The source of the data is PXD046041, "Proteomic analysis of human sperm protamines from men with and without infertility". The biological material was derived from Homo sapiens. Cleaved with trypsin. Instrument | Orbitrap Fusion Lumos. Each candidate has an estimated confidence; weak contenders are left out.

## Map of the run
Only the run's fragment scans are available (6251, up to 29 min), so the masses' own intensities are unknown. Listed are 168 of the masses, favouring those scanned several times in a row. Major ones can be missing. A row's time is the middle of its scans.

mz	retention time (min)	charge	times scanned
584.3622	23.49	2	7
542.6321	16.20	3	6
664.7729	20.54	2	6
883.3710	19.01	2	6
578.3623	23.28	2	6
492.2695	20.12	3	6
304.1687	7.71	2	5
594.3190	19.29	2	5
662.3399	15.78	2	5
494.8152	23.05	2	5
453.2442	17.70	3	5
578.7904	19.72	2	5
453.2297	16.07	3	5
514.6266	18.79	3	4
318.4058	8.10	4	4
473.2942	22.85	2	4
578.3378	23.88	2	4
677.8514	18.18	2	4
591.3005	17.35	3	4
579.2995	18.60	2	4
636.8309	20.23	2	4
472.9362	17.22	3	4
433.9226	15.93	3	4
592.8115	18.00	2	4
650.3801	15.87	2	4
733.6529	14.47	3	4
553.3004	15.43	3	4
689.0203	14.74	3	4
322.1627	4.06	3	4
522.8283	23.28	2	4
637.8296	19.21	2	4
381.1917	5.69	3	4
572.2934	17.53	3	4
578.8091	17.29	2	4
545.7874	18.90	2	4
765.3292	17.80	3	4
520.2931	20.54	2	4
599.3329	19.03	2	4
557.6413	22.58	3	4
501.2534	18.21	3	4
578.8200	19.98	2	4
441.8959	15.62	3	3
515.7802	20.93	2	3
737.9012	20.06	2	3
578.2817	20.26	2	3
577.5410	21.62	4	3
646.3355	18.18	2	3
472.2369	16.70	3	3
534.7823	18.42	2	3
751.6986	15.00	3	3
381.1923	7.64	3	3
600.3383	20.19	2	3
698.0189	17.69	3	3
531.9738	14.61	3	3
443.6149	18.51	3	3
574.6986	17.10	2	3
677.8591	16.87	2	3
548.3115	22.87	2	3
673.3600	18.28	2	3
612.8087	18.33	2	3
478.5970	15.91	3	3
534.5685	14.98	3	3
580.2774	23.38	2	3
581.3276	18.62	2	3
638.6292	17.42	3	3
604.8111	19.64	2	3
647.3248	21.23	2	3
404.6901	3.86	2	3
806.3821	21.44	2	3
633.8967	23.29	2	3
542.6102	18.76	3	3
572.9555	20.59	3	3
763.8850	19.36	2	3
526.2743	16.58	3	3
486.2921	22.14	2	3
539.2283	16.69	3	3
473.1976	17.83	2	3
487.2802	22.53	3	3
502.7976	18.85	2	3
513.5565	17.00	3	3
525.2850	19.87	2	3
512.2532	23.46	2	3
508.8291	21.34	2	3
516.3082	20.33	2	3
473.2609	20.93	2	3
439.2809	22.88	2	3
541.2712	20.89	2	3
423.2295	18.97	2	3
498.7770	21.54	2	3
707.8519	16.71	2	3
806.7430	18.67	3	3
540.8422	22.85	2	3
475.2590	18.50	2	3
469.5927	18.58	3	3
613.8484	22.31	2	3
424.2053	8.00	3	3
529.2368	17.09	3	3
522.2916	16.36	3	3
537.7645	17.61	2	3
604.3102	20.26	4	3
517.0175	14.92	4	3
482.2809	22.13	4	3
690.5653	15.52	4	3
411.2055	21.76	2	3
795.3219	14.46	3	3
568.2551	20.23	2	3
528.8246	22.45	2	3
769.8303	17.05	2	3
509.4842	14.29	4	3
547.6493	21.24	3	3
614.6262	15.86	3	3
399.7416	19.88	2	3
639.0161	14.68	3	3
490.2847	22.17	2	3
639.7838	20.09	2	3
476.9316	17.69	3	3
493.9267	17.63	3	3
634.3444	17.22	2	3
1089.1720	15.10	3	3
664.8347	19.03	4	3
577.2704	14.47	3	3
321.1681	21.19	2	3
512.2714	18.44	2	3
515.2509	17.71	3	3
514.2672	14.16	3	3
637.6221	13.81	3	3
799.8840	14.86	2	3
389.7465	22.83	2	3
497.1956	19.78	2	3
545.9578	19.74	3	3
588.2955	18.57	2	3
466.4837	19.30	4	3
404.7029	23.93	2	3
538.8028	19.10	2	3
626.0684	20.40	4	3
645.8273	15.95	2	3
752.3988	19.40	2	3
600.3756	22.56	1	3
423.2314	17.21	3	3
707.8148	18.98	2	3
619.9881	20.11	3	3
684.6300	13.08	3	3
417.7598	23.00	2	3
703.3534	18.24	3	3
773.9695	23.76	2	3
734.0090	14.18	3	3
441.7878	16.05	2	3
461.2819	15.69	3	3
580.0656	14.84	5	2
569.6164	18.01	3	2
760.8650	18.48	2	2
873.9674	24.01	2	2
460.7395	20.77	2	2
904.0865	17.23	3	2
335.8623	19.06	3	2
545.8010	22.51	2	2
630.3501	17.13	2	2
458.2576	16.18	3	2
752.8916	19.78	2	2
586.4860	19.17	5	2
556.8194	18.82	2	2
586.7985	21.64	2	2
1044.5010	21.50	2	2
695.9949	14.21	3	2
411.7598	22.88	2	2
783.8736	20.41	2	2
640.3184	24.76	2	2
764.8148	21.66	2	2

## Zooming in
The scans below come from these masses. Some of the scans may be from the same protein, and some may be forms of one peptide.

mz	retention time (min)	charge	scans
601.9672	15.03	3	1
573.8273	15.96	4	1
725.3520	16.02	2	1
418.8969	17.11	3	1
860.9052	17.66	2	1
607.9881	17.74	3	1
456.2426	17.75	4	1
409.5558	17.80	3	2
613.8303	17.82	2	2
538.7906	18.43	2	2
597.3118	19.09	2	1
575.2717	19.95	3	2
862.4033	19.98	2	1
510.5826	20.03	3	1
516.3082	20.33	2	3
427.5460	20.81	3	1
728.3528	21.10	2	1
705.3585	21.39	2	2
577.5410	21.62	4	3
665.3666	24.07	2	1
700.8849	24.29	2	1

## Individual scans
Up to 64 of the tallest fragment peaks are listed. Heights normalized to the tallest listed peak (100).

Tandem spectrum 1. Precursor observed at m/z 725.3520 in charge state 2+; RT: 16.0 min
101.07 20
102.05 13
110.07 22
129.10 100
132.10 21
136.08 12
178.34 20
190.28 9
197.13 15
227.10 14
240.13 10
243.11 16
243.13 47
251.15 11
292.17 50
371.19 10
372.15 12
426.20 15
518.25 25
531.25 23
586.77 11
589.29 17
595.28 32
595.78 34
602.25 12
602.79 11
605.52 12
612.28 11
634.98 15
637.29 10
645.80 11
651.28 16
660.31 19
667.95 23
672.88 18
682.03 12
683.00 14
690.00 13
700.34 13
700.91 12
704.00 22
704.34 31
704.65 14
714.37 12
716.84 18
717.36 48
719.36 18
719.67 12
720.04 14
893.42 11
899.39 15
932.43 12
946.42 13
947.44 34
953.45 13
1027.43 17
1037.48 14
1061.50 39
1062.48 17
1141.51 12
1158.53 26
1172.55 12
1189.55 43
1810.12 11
Marked peaks: {"b2+": 292.17, "b6+": 717.36, "y2-H2O+": 243.13, "b10+": 1189.55, "b9+": 1061.50, "b8+": 947.44, "b10++ isotope": 595.78, "b10++": 595.28, "y10+": 1158.53, "b4+": 518.25, "b9++": 531.25, "y1+": 132.10, "imm Q": 101.07, "precursor-NH3++": 716.84, "b5+": 589.29, "int(NQ)": 243.11, "b11-NH3++": 651.28, "int(PEAQ)": 426.20, "int(PE)": 227.10, "imm E": 102.05, "b6-NH3+": 700.34, "y10-NH3+": 1141.51, "int(ENQ)": 372.15, "y8+": 932.43, "imm Y": 136.08, "b10-NH3++": 586.77, "y3-H2O+": 371.19}
Proposed peptide: KYPEAQTENQEI (0.90)
From: Protein CFAP144P1 (CFAP144P1, Q6ZVS7)

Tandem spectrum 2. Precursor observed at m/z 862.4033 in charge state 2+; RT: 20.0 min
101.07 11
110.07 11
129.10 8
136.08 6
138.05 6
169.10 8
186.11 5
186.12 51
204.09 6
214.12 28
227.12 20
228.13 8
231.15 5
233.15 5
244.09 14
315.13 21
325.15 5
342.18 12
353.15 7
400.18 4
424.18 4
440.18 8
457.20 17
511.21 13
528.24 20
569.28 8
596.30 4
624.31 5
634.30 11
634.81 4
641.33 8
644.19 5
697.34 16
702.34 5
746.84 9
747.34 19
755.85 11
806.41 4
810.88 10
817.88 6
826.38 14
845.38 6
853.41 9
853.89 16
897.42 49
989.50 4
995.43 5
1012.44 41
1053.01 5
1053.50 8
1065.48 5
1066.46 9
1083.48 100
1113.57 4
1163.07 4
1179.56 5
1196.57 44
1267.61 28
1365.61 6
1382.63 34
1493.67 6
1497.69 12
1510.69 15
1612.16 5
Marked peaks: {"y10+": 1083.48, "a2+": 186.12, "y8+": 897.42, "y11+": 1196.57, "y9+": 1012.44, "y13+": 1382.63, "y12+": 1267.61, "b2+": 214.12, "int(QDA)": 315.13, "b5+": 528.24, "y2+": 227.12, "b4+": 457.20, "precursor-NH3++": 853.89, "y6+": 697.34, "y14+": 1510.69, "int(QD)": 244.09, "y7+": 826.38, "b5-NH3+": 511.21, "b14+": 1497.69, "b3+": 342.18, "imm Q": 101.07, "y12++": 634.30, "imm H": 110.07, "y14++": 755.85, "precursor-H2O++": 853.41, "y14-H2O++": 746.84, "y10-NH3+": 1066.46, "b4-NH3+": 440.18, "y5+": 569.28, "int(VQ)": 228.13, "b6+": 641.33, "y13-NH3+": 1365.61, "b15++": 817.88, "y14-NH3+": 1493.67, "y10-H2O+": 1065.48, "b3-NH3+": 325.15}
Proposed peptide: NVQDAIADAEQRGEHA (0.99)
From: Keratin, type II cytoskeletal 2 epidermal (KRT2, P35908) (or a close relative), a common contaminant

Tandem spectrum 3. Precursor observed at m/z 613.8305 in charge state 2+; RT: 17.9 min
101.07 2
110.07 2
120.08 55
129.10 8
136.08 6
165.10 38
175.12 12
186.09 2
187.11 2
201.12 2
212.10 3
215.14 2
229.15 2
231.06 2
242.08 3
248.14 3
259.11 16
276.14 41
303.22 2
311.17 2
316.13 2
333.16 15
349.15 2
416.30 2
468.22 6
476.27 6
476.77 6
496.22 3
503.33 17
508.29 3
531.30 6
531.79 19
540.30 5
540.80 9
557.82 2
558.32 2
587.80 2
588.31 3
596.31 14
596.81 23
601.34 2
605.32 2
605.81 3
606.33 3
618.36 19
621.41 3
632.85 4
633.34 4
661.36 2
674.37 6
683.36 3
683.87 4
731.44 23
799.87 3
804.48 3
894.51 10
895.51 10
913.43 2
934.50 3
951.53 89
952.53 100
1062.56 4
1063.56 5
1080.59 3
Marked peaks: {"y8+ isotope": 952.53, "y8+": 951.53, "imm F": 120.08, "b2+": 276.14, "y6+": 731.44, "y5+": 618.36, "y9-NH3++": 531.79, "y4+": 503.33, "b2-NH3+": 259.11, "b3+": 333.16, "y1+": 175.12, "y7+ isotope": 895.51, "y7+": 894.51, "imm Y": 136.08, "y8++ isotope": 476.77, "a4+": 468.22, "y8++": 476.27, "y9++": 540.30, "y9-NH3+": 1062.56, "a2+": 248.14, "y8-NH3+": 934.50, "b4+": 496.22, "precursor-NH3++ isotope": 605.81, "y2+": 303.22, "precursor-NH3++": 605.32, "b3-NH3+": 316.13, "y5-NH3+": 601.34, "int(QGY)": 349.15, "int(SL)": 201.12, "imm Q": 101.07, "int(QG)": 186.09, "y3+": 416.30}
Proposed peptide: FQGYIDSLKR (0.99)
From: Keratin, type II cytoskeletal 2 epidermal (KRT2, P35908) (or a close relative), a common contaminant

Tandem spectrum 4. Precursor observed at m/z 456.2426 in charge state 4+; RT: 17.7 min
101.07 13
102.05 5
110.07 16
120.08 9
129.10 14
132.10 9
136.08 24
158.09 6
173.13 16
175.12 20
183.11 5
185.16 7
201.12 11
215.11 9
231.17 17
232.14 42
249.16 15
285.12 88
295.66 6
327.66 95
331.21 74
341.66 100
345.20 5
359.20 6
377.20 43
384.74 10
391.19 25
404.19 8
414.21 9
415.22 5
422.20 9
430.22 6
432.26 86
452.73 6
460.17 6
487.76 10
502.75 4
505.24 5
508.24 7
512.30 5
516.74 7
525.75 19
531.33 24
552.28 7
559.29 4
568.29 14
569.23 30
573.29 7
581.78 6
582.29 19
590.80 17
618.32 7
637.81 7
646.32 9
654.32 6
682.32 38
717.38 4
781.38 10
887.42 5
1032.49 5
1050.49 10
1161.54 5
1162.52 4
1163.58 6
Marked peaks: {"y4+": 432.26, "y3+": 331.21, "y2+": 232.14, "y5+": 531.33, "imm Y": 136.08, "y1+": 175.12, "b9++": 582.29, "b8++": 525.75, "imm H": 110.07, "a2+": 249.16, "imm Q": 101.07, "b8+": 1050.49, "y2-NH3+": 215.11, "b10++": 646.32, "b10-NH3++": 637.81, "b9-H2O++": 573.29, "b8-H2O++": 516.74, "y1-NH3+": 158.09, "b9+": 1163.58, "imm E": 102.05, "y4-NH3+": 415.22}
Proposed peptide: LYHSKYEELQVTVGR (0.99)
From: Keratin, type II cytoskeletal 2 epidermal (KRT2, P35908) (or a close relative), a common contaminant

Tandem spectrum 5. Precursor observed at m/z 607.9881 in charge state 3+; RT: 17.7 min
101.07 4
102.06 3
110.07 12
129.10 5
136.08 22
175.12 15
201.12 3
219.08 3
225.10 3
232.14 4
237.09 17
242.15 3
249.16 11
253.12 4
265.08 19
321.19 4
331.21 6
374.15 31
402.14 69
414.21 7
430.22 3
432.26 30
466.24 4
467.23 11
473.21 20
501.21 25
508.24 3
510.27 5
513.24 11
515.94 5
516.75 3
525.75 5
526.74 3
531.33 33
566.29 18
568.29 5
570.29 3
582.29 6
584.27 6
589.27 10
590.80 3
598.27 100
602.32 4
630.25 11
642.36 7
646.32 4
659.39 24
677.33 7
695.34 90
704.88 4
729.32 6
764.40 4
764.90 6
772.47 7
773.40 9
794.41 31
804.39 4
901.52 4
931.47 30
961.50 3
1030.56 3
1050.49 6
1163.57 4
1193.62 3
Same neutral mass as scan 4, in a different charge state and at about the same time. Shared peaks include that scan's b9+, b9++, b10++, y1+, y2+, y3+, y4+ and y5+.
Marked peaks: {"y5+": 531.33, "y4+": 432.26, "y6+": 659.39, "imm Y": 136.08, "y1+": 175.12, "imm H": 110.07, "a2+": 249.16, "y13++": 773.40, "y7+": 772.47, "y6-NH3+": 642.36, "b3+": 414.21, "b8+": 1050.49, "b9++": 582.29, "y3+": 331.21, "y13-NH3++": 764.90, "y13+++": 515.94, "b8++": 525.75, "y13-H2O++": 764.40, "y12++": 704.88, "y2+": 232.14, "y6-H2O++": 321.19, "b10++": 646.32, "imm Q": 101.07, "y8+": 901.52, "b9+": 1163.57, "imm E": 102.06, "int(SKYE)": 508.24, "y10+": 1193.62, "b8-H2O++": 516.75, "y9+": 1030.56, "y14+++": 570.29}
Proposed peptide: LYHSKYEELQVTVGR (0.99)
From: Keratin, type II cytoskeletal 2 epidermal (KRT2, P35908) (or a close relative), a common contaminant

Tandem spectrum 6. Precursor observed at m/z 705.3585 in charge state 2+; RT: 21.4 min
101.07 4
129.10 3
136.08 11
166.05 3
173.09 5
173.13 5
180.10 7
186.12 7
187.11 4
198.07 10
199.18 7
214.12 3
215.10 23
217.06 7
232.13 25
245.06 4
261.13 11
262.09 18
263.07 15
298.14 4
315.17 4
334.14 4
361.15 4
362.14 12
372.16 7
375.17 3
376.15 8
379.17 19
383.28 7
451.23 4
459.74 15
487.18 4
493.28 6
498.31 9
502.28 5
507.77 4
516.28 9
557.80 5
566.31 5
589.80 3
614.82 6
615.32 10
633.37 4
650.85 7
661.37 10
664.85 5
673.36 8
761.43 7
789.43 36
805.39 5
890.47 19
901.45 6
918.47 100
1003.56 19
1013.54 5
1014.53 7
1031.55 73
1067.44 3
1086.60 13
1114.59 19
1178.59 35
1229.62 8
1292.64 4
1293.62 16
Marked peaks: {"b7+": 918.47, "b8+": 1031.55, "b6+": 789.43, "b9+": 1178.59, "y2+": 232.13, "y2-NH3+": 215.10, "y3+": 379.17, "a7+": 890.47, "a8+": 1003.56, "b9-CH4SO+": 1114.59, "int(M(ox)N)": 262.09, "b7++": 459.74, "y3-NH3+": 362.14, "int(LM(ox))": 261.13, "imm Y": 136.08, "b5+": 661.37, "b8++": 516.28, "b4+": 498.31, "precursor-CH4SO++": 673.36, "b3+": 383.28, "a2+": 199.18, "a6+": 761.43, "b8-NH3+": 1014.53, "b7-NH3+": 901.45, "b8-H2O+": 1013.54, "imm Q": 101.07, "a5+": 633.37, "b7-NH3++": 451.23, "b8-NH3++": 507.77, "y3-CH4SO+": 315.17, "b10+": 1292.64, "y3-H2O+": 361.15, "y2-H2O+": 214.12, "int(LM(ox)N)": 375.17, "b9++": 589.80}
Proposed peptide: LLRDYQELM(ox)NV (0.99)
From: Keratin, type II cytoskeletal 2 epidermal (KRT2, P35908) (or a close relative), a common contaminant

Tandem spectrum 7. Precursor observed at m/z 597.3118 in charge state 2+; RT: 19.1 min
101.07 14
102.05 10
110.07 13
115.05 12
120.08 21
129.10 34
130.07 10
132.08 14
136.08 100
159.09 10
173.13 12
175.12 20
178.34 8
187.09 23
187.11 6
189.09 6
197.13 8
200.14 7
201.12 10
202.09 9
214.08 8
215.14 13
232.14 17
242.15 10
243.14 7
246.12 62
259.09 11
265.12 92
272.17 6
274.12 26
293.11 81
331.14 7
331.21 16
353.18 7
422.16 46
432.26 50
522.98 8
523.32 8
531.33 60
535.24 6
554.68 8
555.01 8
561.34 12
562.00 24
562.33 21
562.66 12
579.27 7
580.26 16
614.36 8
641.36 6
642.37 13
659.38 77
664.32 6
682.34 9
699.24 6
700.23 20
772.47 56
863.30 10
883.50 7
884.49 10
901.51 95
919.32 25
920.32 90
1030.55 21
Compared with scan 4, the neutral mass is about 628.33 Da lighter. Recurring here: that scan's y1+, y2+, y3+, y4+ and y5+. Shifted by that mass: that scan's b8+ to 422.16 (b3+ here), b9+ to 535.24 (b4+ here).
Marked peaks: {"imm Y": 136.08, "y8+": 901.51, "a2+": 265.12, "b2+": 293.11, "y6+": 659.38, "y5+": 531.33, "y7+": 772.47, "y4+": 432.26, "b3+": 422.16, "y9+": 1030.55, "y1+": 175.12, "y2+": 232.14, "y3+": 331.21, "imm Q": 101.07, "int(EL-CO)": 215.14, "int(VT-CO)": 173.13, "int(EE)": 259.09, "int(VT)": 201.12, "int(LQ)": 242.15, "y8-NH3+": 884.49, "imm E": 102.05, "int(EL)": 243.14, "y8-H2O+": 883.50, "b4+": 535.24}
Proposed peptide: YEELQVTVGR (0.99)
From: Keratin, type II cytoskeletal 2 epidermal (KRT2, P35908) (or a close relative), a common contaminant

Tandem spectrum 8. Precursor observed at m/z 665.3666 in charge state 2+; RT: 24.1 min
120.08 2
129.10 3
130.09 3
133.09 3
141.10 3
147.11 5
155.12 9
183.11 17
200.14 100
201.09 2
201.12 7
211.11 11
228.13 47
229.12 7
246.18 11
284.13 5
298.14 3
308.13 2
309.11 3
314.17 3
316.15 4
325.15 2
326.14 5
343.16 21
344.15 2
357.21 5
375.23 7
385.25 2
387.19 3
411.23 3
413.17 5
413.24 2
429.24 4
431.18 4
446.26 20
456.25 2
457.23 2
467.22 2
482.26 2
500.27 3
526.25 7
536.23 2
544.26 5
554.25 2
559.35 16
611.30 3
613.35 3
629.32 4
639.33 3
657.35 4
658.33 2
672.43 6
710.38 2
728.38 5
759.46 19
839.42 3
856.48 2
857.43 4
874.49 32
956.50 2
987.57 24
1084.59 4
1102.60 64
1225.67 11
Marked peaks: {"a2+": 200.14, "y10+": 1102.60, "b2+": 228.13, "y8+": 874.49, "y9+": 987.57, "b3+": 343.16, "y4+": 446.26, "y7+": 759.46, "int(SI-H2O)": 183.11, "y5+": 559.35, "y2+": 246.18, "b2-NH3+": 211.11, "int(SI)": 201.12, "int(LD)": 229.12, "y3+": 375.23, "y6+": 672.43, "b3-NH3+": 326.14, "y1+": 147.11, "y3-H2O+": 357.21, "y10-H2O+": 1084.59, "int(DLDS)": 431.18, "y4-NH3+": 429.24, "int(LDS)": 316.15, "int(IAE)": 314.17, "y1-H2O+": 129.10, "int(LDS-H2O)": 298.14, "y1-NH3+": 130.09, "b3-H2O+": 325.15, "b5-NH3+": 554.25, "int(AE)": 201.09, "int(IAEV)": 413.24, "int(SIIA)": 385.25, "b4+": 456.25, "y8-H2O+": 856.48, "int(LDLD)": 457.23}
Proposed peptide: NLDLDSIIAEVK (0.99)
From: Keratin, type II cytoskeletal 2 epidermal (KRT2, P35908) (or a close relative), a common contaminant

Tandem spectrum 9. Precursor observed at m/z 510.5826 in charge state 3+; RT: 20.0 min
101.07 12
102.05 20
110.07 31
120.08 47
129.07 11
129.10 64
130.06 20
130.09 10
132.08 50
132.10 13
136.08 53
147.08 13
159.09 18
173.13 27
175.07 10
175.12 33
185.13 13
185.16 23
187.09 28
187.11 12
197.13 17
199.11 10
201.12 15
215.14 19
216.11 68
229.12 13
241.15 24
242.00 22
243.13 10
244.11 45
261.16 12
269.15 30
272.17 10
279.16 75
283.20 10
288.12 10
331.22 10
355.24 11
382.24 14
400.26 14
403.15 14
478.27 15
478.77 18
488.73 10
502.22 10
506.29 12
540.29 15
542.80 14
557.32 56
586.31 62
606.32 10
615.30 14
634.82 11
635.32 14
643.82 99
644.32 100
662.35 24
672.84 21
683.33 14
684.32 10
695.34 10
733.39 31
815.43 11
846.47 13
Marked peaks: {"y11++ isotope": 644.32, "y11++": 643.82, "y4++": 279.16, "a2+": 216.11, "y10++": 586.31, "y4+": 557.32, "b2+": 244.11, "y1+": 175.12, "imm E": 102.05, "imm W": 159.09, "y8++ isotope": 478.77, "y8++": 478.27, "y4-NH3+": 540.29, "int(DSEA)": 403.15, "y9++": 542.80, "y11-NH3++": 635.32, "y11-H2O++": 634.82, "int(SEA)": 288.12, "y2+": 331.22}
Proposed peptide: GWDSEALVDPERR (0.99)
From: Protein CFAP144P1 (CFAP144P1, Q6ZVS7)

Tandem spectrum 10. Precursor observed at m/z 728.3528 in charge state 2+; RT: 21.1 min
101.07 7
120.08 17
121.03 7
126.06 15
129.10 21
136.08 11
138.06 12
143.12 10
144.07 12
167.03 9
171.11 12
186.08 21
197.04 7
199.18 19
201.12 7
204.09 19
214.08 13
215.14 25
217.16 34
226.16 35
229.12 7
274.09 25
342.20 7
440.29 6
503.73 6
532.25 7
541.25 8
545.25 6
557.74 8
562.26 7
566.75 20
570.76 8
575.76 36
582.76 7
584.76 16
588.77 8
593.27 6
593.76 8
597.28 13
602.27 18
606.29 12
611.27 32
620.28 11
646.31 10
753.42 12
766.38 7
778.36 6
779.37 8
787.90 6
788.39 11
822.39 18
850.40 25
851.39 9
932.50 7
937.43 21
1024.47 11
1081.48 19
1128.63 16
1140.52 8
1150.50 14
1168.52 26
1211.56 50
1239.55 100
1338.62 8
Marked peaks: {"b15+": 1239.55, "a15+": 1211.56, "b14-H2O++": 575.76, "y2+": 217.16, "b15-H2O++": 611.27, "b14+": 1168.52, "b10+": 850.40, "b11+": 937.43, "b13+": 1081.48, "imm F": 120.08, "b14++": 584.76, "b14-H2O+": 1150.50, "int(AV)": 171.11, "b15++": 620.28, "b12+": 1024.47, "b8+": 646.31, "int(AV-CO)": 143.12, "b13++": 541.25, "a14+": 1140.52, "b16+": 1338.62, "b13-H2O++": 532.25, "b12-H2O++": 503.73}
Proposed peptide: GGGGGGFRGFSSGSAVV (0.99)
From: Keratin, type II cytoskeletal 2 epidermal (KRT2, P35908) (or a close relative), a common contaminant

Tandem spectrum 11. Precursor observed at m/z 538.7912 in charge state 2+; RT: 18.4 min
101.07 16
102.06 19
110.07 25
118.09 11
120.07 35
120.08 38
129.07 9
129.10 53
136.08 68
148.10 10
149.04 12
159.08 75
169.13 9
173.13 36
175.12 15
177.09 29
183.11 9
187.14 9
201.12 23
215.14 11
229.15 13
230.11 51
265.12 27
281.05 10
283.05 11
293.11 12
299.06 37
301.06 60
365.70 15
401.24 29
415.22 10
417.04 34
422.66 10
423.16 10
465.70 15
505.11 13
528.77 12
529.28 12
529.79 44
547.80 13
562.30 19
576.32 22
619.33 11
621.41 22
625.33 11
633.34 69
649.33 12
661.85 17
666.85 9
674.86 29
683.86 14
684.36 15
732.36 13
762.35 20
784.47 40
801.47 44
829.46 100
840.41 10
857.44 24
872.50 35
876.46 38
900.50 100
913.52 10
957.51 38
Marked peaks: {"b7+": 829.46, "b8+": 900.50, "y2-H2O+": 159.08, "b5+": 633.34, "imm Y": 136.08, "y3-H2O+": 230.11, "precursor-H2O++": 529.79, "y8+": 784.47, "b9+": 957.51, "a8+": 872.50, "y1+": 120.07, "y2+": 177.09, "a2+": 265.12, "y1-H2O+": 102.06, "b4+": 562.30, "int(AG-CO)": 101.07, "b6++": 365.70, "b2+": 293.11, "y9+": 913.52, "int(AG)": 129.07}
Proposed peptide: YELRAPVAGT (0.99)
From: Phosphatidylethanolamine-binding protein 1 (PEBP1, P30086)

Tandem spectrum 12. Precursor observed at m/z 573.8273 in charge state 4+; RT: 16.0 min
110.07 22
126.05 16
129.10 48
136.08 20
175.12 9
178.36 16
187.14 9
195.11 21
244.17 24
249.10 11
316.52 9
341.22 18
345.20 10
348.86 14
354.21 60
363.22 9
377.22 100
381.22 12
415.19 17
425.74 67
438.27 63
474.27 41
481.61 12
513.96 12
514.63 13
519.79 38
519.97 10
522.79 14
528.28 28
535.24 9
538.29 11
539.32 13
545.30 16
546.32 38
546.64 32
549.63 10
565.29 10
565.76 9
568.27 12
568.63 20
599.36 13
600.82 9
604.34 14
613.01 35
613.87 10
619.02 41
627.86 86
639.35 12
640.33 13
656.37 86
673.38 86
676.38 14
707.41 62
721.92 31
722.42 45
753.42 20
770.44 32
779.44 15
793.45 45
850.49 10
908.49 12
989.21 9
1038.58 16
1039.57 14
Marked peaks: {"b6++": 377.22, "y13++": 673.38, "b5+": 656.37, "b11++": 627.86, "b7++": 425.74, "y4+": 438.27, "y7+": 707.41, "y7++": 354.21, "y1-H2O+": 129.10, "b14++": 793.45, "y14++ isotope": 722.42, "b8++": 474.27, "b17+++": 619.02, "y16+++": 546.32, "y10++": 519.79, "y15++": 770.44, "y14++": 721.92, "b4+": 528.28, "y2+": 244.17, "imm H": 110.07, "int(PP)": 195.11, "b6+": 753.42, "y3+": 341.22, "b3+": 415.19, "y10+": 1038.58, "b12++": 676.38, "b9++": 522.79, "b9+++": 348.86, "y5+": 539.32, "int(PPPPPL)": 599.36, "b10+++": 381.22, "b5-NH3+": 639.35, "y15+++": 513.96, "y14+++": 481.61, "y7-H2O++": 345.20, "b7+": 850.49, "b8+++": 316.52}
Proposed peptide: REEIKPPPPPLPPHPATPPPK (0.99)
From: Glyceraldehyde-3-phosphate dehydrogenase, testis-specific (GAPDHS, O14556)

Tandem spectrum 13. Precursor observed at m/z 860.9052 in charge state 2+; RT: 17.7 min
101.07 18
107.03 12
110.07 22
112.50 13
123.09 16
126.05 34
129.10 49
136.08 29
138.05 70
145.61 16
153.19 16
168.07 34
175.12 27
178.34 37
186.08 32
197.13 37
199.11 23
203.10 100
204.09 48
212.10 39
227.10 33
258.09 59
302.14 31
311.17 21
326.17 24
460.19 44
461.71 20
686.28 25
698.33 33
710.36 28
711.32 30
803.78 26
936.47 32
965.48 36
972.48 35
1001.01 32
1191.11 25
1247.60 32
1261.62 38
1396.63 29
Marked peaks: {"y2+": 203.10, "y4+": 460.19, "b11+": 1261.62, "b2+": 197.13, "y12++": 698.33, "b8+": 936.47, "b6+": 711.32, "int(PC(cam)QPKV)": 710.36, "y6+": 686.28, "b3+": 326.17, "imm Q": 101.07}
Proposed peptide: VPEPC(cam)QPKVPEPC(cam)PS (0.99)
From: Cornifin-A (SPRR1A, P35321)

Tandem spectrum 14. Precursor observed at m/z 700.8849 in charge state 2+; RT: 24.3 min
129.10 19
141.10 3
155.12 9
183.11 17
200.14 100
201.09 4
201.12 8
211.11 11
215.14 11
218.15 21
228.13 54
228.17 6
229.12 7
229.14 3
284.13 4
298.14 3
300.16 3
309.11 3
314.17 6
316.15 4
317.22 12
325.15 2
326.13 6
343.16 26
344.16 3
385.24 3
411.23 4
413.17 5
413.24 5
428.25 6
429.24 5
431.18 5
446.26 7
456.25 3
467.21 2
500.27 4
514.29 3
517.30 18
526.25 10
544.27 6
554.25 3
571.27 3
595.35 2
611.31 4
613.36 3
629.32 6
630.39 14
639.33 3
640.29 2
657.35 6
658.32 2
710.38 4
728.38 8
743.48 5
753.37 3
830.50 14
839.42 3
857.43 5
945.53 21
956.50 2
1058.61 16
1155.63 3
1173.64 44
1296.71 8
Against scan 8, this peptide measures about 71.04 Da heavier. Shared peaks include scan 8's b2+, b3+ and b4+. Moved by the same mass: scan 8's y1+ to 218.15 (y2+ here), y2+ to 317.22 (y3+ here), y3+ to 446.26 (y4+ here), y4+ to 517.30 (y5+ here), y5+ to 630.39 (y6+ here).
Marked peaks: {"a2+": 200.14, "b2+": 228.13, "y11+": 1173.64, "b3+": 343.16, "y2+": 218.15, "y9+": 945.53, "y5+": 517.30, "y10+": 1058.61, "y8+": 830.50, "y6+": 630.39, "y3+": 317.22, "b2-NH3+": 211.11, "y2-NH3+": 201.12, "y4+": 446.26, "int(VK)": 228.17, "b3-NH3+": 326.13, "y4-H2O+": 428.25, "int(IAE)": 314.17, "y4-NH3+": 429.24, "int(DLDS)": 431.18, "int(IAEV)": 413.24, "y5-NH3+": 500.27, "int(LDS)": 316.15, "int(AE)": 201.09, "int(LDS-H2O)": 298.14, "int(SIIA)": 385.24, "y11-H2O+": 1155.63, "b5-NH3+": 554.25, "y6-NH3+": 613.36, "int(AEV)": 300.16, "b4+": 456.25, "b5+": 571.27, "b3-H2O+": 325.15}
Proposed peptide: NLDLDSIIAEVKA (0.99)
From: Keratin, type II cytoskeletal 2 epidermal (KRT2, P35908) (or a close relative), a common contaminant

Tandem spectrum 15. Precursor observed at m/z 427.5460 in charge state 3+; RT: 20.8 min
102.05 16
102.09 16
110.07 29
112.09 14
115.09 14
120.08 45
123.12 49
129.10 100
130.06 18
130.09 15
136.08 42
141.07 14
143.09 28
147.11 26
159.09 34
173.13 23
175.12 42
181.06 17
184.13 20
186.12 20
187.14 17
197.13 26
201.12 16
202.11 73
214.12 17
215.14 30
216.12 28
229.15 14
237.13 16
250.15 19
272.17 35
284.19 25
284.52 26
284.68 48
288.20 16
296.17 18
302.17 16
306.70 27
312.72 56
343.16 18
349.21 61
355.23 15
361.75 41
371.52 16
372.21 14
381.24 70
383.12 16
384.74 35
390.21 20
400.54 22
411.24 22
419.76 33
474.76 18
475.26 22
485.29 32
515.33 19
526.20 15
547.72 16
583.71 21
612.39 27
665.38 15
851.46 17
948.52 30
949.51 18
Marked peaks: {"y1-H2O+": 129.10, "imm F": 120.08, "imm W": 159.09, "y7+": 948.52, "y1+": 147.11, "y7++ isotope": 475.26, "y3+": 390.21, "y7++": 474.76, "y6+": 851.46, "y5+": 665.38, "y1-NH3+": 130.09}
Proposed peptide: ANM(ox)PWFKGWK (0.80)
From: Elongation factor 1-alpha 1 (EEF1A1, P68104) (or a close relative), if the peptide is right

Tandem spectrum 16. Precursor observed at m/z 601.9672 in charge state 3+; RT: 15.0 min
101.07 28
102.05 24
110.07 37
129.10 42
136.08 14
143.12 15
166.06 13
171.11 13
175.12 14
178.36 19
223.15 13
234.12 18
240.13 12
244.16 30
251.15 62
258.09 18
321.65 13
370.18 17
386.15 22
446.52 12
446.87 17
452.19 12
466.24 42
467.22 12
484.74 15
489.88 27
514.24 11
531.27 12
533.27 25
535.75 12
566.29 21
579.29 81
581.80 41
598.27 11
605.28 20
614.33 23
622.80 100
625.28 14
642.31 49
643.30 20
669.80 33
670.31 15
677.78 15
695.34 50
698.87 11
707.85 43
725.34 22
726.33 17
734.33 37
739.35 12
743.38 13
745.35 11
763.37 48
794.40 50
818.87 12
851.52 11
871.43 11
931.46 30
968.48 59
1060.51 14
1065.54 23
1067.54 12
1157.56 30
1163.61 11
Marked peaks: {"y8+": 968.48, "b5+": 642.31, "y1-H2O+": 129.10, "y10++": 581.80, "y2+": 244.16, "imm Q": 101.07, "y9++": 533.27, "imm E": 102.05, "y9+": 1065.54, "y5+": 614.33, "int(QPC(cam))": 386.15, "b6++": 370.18, "y8++": 484.74, "b5-NH3+": 625.28, "b5++": 321.65, "y6+": 743.38, "b2-NH3+": 240.13, "b9++": 531.27, "b6+": 739.35, "y7+": 871.43, "b4+": 514.24}
Proposed peptide: KQPC(cam)QPPPQEPC(cam)IPK (0.99)
From: Cornifin-A (SPRR1A, P35321) (or a close relative)

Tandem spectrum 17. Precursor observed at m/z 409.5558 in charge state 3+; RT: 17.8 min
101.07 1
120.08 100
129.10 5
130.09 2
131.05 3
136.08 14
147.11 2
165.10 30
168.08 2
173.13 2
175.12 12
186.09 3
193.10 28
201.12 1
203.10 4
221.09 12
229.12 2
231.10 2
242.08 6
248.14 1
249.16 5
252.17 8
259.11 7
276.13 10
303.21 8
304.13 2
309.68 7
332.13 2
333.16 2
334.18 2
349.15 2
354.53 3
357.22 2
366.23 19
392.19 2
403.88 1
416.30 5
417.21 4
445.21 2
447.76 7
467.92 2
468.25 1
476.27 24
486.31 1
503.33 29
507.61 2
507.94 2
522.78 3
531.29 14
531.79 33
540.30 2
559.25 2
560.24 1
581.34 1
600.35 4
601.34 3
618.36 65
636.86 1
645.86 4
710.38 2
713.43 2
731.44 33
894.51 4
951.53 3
The same neutral mass as scan 3, in a different charge state and at about the same time. The peaks in common include that scan's y3+, y4+, y5+, y6+, y7+, y8+, y8++ and y9++.
Marked peaks: {"imm F": 120.08, "y5+": 618.36, "y6+": 731.44, "y9-NH3++": 531.79, "y4+": 503.33, "int(GY-CO)": 193.10, "y8++": 476.27, "y6++": 366.23, "imm Y": 136.08, "y9-H2O++": 531.29, "y1+": 175.12, "int(GY)": 221.09, "b2+": 276.13, "y4++": 252.17, "y2+": 303.21, "y5++": 309.68, "b2-NH3+": 259.11, "y7++": 447.76, "y3+": 416.30, "y7+": 894.51, "y5-H2O+": 600.35, "y5-NH3+": 601.34, "y8+": 951.53, "int(QGY)": 349.15, "int(ID)": 229.12, "b3+": 333.16, "int(GYI)": 334.18, "y6-H2O++": 357.22, "y6-H2O+": 713.43, "int(SL-CO)": 173.13, "y9++": 540.30, "imm Q": 101.07, "int(SL)": 201.12, "y4-NH3+": 486.31, "precursor-NH3+++": 403.88, "a2+": 248.14}
Proposed peptide: FQGYIDSLKR (0.99)
From: Keratin, type II cytoskeletal 2 epidermal (KRT2, P35908) (or a close relative), a common contaminant

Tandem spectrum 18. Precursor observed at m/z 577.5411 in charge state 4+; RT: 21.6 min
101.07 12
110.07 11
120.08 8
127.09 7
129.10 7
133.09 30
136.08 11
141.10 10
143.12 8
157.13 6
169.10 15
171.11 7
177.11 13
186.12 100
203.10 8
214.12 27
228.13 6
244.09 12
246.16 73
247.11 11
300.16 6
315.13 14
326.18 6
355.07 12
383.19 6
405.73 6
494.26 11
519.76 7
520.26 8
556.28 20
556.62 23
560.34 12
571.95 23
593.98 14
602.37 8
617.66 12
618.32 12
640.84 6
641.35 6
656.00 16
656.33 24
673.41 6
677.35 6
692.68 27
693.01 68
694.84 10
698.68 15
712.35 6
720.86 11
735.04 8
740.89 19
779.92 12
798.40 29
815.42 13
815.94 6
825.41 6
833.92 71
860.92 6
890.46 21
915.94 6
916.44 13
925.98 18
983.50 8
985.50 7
Marked peaks: {"a2+": 186.12, "y2+": 246.16, "y15++": 833.92, "y14++": 798.40, "b2+": 214.12, "y18+++ isotope": 656.33, "y15+++ isotope": 556.62, "y16++": 890.46, "y15+++": 556.28, "y13++": 740.89, "y17++": 925.98, "y18+++": 656.00, "y19+++": 698.68, "int(QDA)": 315.13, "y16+++": 593.98, "y17+++": 617.66, "imm Q": 101.07, "int(QD)": 244.09, "imm H": 110.07, "y13+++": 494.26, "y5+": 602.37, "y18++": 983.50, "int(VQ)": 228.13, "y11++ isotope": 641.35, "y11++": 640.84, "y7++": 405.73, "int(DAI)": 300.16, "y15-NH3++": 825.41, "y6+": 673.41}
Proposed peptide: NVQDAIADAEQRGEHALKDAR (0.99)
From: Keratin, type II cytoskeletal 2 epidermal (KRT2, P35908) (or a close relative), a common contaminant

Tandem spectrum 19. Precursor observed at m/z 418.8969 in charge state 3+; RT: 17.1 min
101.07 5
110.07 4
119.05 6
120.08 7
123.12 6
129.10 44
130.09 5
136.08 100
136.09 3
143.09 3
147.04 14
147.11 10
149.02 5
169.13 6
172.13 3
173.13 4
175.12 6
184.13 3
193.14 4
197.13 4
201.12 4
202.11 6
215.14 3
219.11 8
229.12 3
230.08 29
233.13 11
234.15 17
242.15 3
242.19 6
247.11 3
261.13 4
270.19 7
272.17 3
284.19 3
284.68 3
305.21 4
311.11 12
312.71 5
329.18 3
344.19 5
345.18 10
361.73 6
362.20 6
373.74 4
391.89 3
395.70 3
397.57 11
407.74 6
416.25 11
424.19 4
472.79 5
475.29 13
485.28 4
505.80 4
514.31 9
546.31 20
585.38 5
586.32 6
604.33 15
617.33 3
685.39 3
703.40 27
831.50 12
Marked peaks: {"imm Y": 136.08, "y1-H2O+": 129.10, "y6+": 703.40, "y9++": 546.31, "y2+": 234.15, "y5+": 604.33, "y4+": 475.29, "y7+": 831.50, "b2+": 311.11, "precursor-CH4SO+++": 397.57, "y7++": 416.25, "int(M(ox)I-CO)": 233.13, "y3-NH3+": 345.18, "y1+": 147.11, "y9-CH4SO++": 514.31, "y3+": 362.20, "y7-NH3++": 407.74, "int(IK)": 242.19, "y5-H2O+": 586.32, "y1-NH3+": 130.09, "y3-H2O+": 344.19, "y8++": 472.79, "imm Q": 101.07, "int(VE-CO)": 201.12, "int(M(ox)I)": 261.13, "b3+": 424.19, "int(VE)": 229.12, "b2-CH4SO+": 247.11, "y6-H2O+": 685.39, "int(LQ)": 242.15, "int(LQS)": 329.18}
Proposed peptide: YM(ox)IKVELQSK (0.99)
From: Keratin, type II cytoskeletal 2 epidermal (KRT2, P35908) (or a close relative), a common contaminant

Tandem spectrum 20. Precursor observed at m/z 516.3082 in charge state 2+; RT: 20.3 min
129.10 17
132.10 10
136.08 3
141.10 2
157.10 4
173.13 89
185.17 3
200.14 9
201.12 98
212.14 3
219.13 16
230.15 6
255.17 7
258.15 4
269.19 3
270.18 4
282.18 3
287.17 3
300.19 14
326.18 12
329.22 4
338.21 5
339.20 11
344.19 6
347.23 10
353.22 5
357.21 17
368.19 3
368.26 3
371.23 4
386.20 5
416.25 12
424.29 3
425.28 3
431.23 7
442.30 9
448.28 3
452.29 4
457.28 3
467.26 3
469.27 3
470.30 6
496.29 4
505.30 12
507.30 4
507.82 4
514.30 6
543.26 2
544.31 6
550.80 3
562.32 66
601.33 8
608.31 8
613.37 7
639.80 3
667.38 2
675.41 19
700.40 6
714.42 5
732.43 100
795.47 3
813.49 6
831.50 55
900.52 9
Marked peaks: {"y8+": 732.43, "b2+": 201.12, "a2+": 173.13, "y6+": 562.32, "y9+": 831.50, "y7+": 675.41, "int(VG-CO)": 129.10, "b4+": 357.21, "y2+": 219.13, "b3+": 300.19, "y5+": 505.30, "y9++": 416.25, "b4-H2O+": 339.20, "y3+": 347.23, "y1+": 132.10, "a5+": 442.30, "b10+": 900.52, "int(TK)": 230.15, "b5+": 470.30, "int(GGTK)": 344.19, "y6-H2O+": 544.31, "b9+": 813.49, "y7++": 338.21, "y8-H2O+": 714.42, "int(LVG)": 270.18, "int(VG)": 157.10, "y3-H2O+": 329.22, "b5-H2O+": 452.29, "precursor-H2O++": 507.30, "y4+": 448.28, "int(TK-H2O)": 212.14, "b3-H2O+": 282.18, "b9-H2O+": 795.47, "int(GTK)": 287.17, "b8-H2O+": 667.38}
Proposed peptide: SLVGLGGTKSI (0.99)
From: Keratin, type II cytoskeletal 2 epidermal (KRT2, P35908) (or a close relative), a common contaminant

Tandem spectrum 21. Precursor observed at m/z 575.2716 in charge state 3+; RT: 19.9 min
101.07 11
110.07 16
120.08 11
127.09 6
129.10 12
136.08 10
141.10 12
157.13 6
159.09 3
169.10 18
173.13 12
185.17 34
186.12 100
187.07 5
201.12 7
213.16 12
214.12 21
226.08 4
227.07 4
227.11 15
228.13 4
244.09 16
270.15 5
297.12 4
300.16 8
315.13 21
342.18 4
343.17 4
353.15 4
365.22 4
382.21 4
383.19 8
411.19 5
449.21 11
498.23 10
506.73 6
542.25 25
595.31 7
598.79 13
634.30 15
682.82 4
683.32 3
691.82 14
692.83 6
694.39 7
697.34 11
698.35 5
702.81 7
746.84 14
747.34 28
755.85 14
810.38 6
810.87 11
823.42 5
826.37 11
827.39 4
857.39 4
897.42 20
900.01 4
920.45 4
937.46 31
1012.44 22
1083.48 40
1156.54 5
The same neutral mass as scan 2, at another charge and at about the same time. Recurring here: that scan's y2+, y6+, y7+, y8+, y9+, y10+, y12++ and y14++.
Marked peaks: {"a2+": 186.12, "y10+": 1083.48, "y14-NH3++": 747.34, "y10++": 542.25, "y9+": 1012.44, "b2+": 214.12, "int(QDA)": 315.13, "y8+": 897.42, "int(QD)": 244.09, "imm H": 110.07, "y12++": 634.30, "y2+": 227.11, "y13++": 691.82, "y14++": 755.85, "y14-H2O++": 746.84, "y11++": 598.79, "y7+": 826.37, "y6+": 697.34, "imm Q": 101.07, "y8++": 449.21, "int(DAI)": 300.16, "y9++": 506.73, "int(DA)": 187.07, "b3+": 342.18, "int(VQ)": 228.13, "b8+": 827.39}
Proposed peptide: NVQDAIADAEQRGEHA (0.99)
From: Keratin, type II cytoskeletal 2 epidermal (KRT2, P35908) (or a close relative), a common contaminant

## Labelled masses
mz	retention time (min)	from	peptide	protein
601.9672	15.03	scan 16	KQPC(cam)QPPPQEPC(cam)IPK	SPRR1A (or a close relative)
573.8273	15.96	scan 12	REEIKPPPPPLPPHPATPPPK	GAPDHS
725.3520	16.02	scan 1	KYPEAQTENQEI	CFAP144P1
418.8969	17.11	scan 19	YM(ox)IKVELQSK	KRT2 (or a close relative), a contaminant
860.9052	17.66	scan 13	VPEPC(cam)QPKVPEPC(cam)PS	SPRR1A
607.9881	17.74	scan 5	LYHSKYEELQVTVGR	KRT2 (or a close relative), a contaminant
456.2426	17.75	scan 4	LYHSKYEELQVTVGR	KRT2 (or a close relative), a contaminant
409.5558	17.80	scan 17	FQGYIDSLKR	KRT2 (or a close relative), a contaminant
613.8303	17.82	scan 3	FQGYIDSLKR	KRT2 (or a close relative), a contaminant
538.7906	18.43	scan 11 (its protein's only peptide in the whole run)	YELRAPVAGT	PEBP1 (rests on one peptide)
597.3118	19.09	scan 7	YEELQVTVGR	KRT2 (or a close relative), a contaminant
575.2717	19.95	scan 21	NVQDAIADAEQRGEHA	KRT2 (or a close relative), a contaminant
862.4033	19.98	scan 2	NVQDAIADAEQRGEHA	KRT2 (or a close relative), a contaminant
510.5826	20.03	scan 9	GWDSEALVDPERR	CFAP144P1
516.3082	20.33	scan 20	SLVGLGGTKSI	KRT2 (or a close relative), a contaminant
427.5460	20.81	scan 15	ANM(ox)PWFKGWK (uncertain)	EEF1A1 (or a close relative), if the peptide is right
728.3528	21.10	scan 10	GGGGGGFRGFSSGSAVV	KRT2 (or a close relative), a contaminant
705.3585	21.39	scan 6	LLRDYQELM(ox)NV	KRT2 (or a close relative), a contaminant
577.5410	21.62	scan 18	NVQDAIADAEQRGEHALKDAR	KRT2 (or a close relative), a contaminant
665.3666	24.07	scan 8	NLDLDSIIAEVK	KRT2 (or a close relative), a contaminant
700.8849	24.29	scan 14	NLDLDSIIAEVKA	KRT2 (or a close relative), a contaminant

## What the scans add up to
- Scans 1 and 9: 2 peptides of Protein CFAP144P1 (CFAP144P1, Q6ZVS7). These scans cover residues 81-105 of its 135 residues.
- Scans 2, 3, 4, 5, 6, 7, 8, 10, 14, 17, 18, 19, 20 and 21: 11 peptides of Keratin, type II cytoskeletal 2 epidermal (KRT2, P35908), a common contaminant. These scans cover residues 13-29, 62-72, 229-238, 293-302, 342-354, 370-384, 419-439 and 459-469 of its 639 residues. 3 of the peptides could also come from a close relative.
- Scans 13 and 16: 2 peptides of Cornifin-A (SPRR1A, P35321). These scans cover residues 22-36 and 61-75 of its 89 residues. 1 of the peptides could also come from a close relative.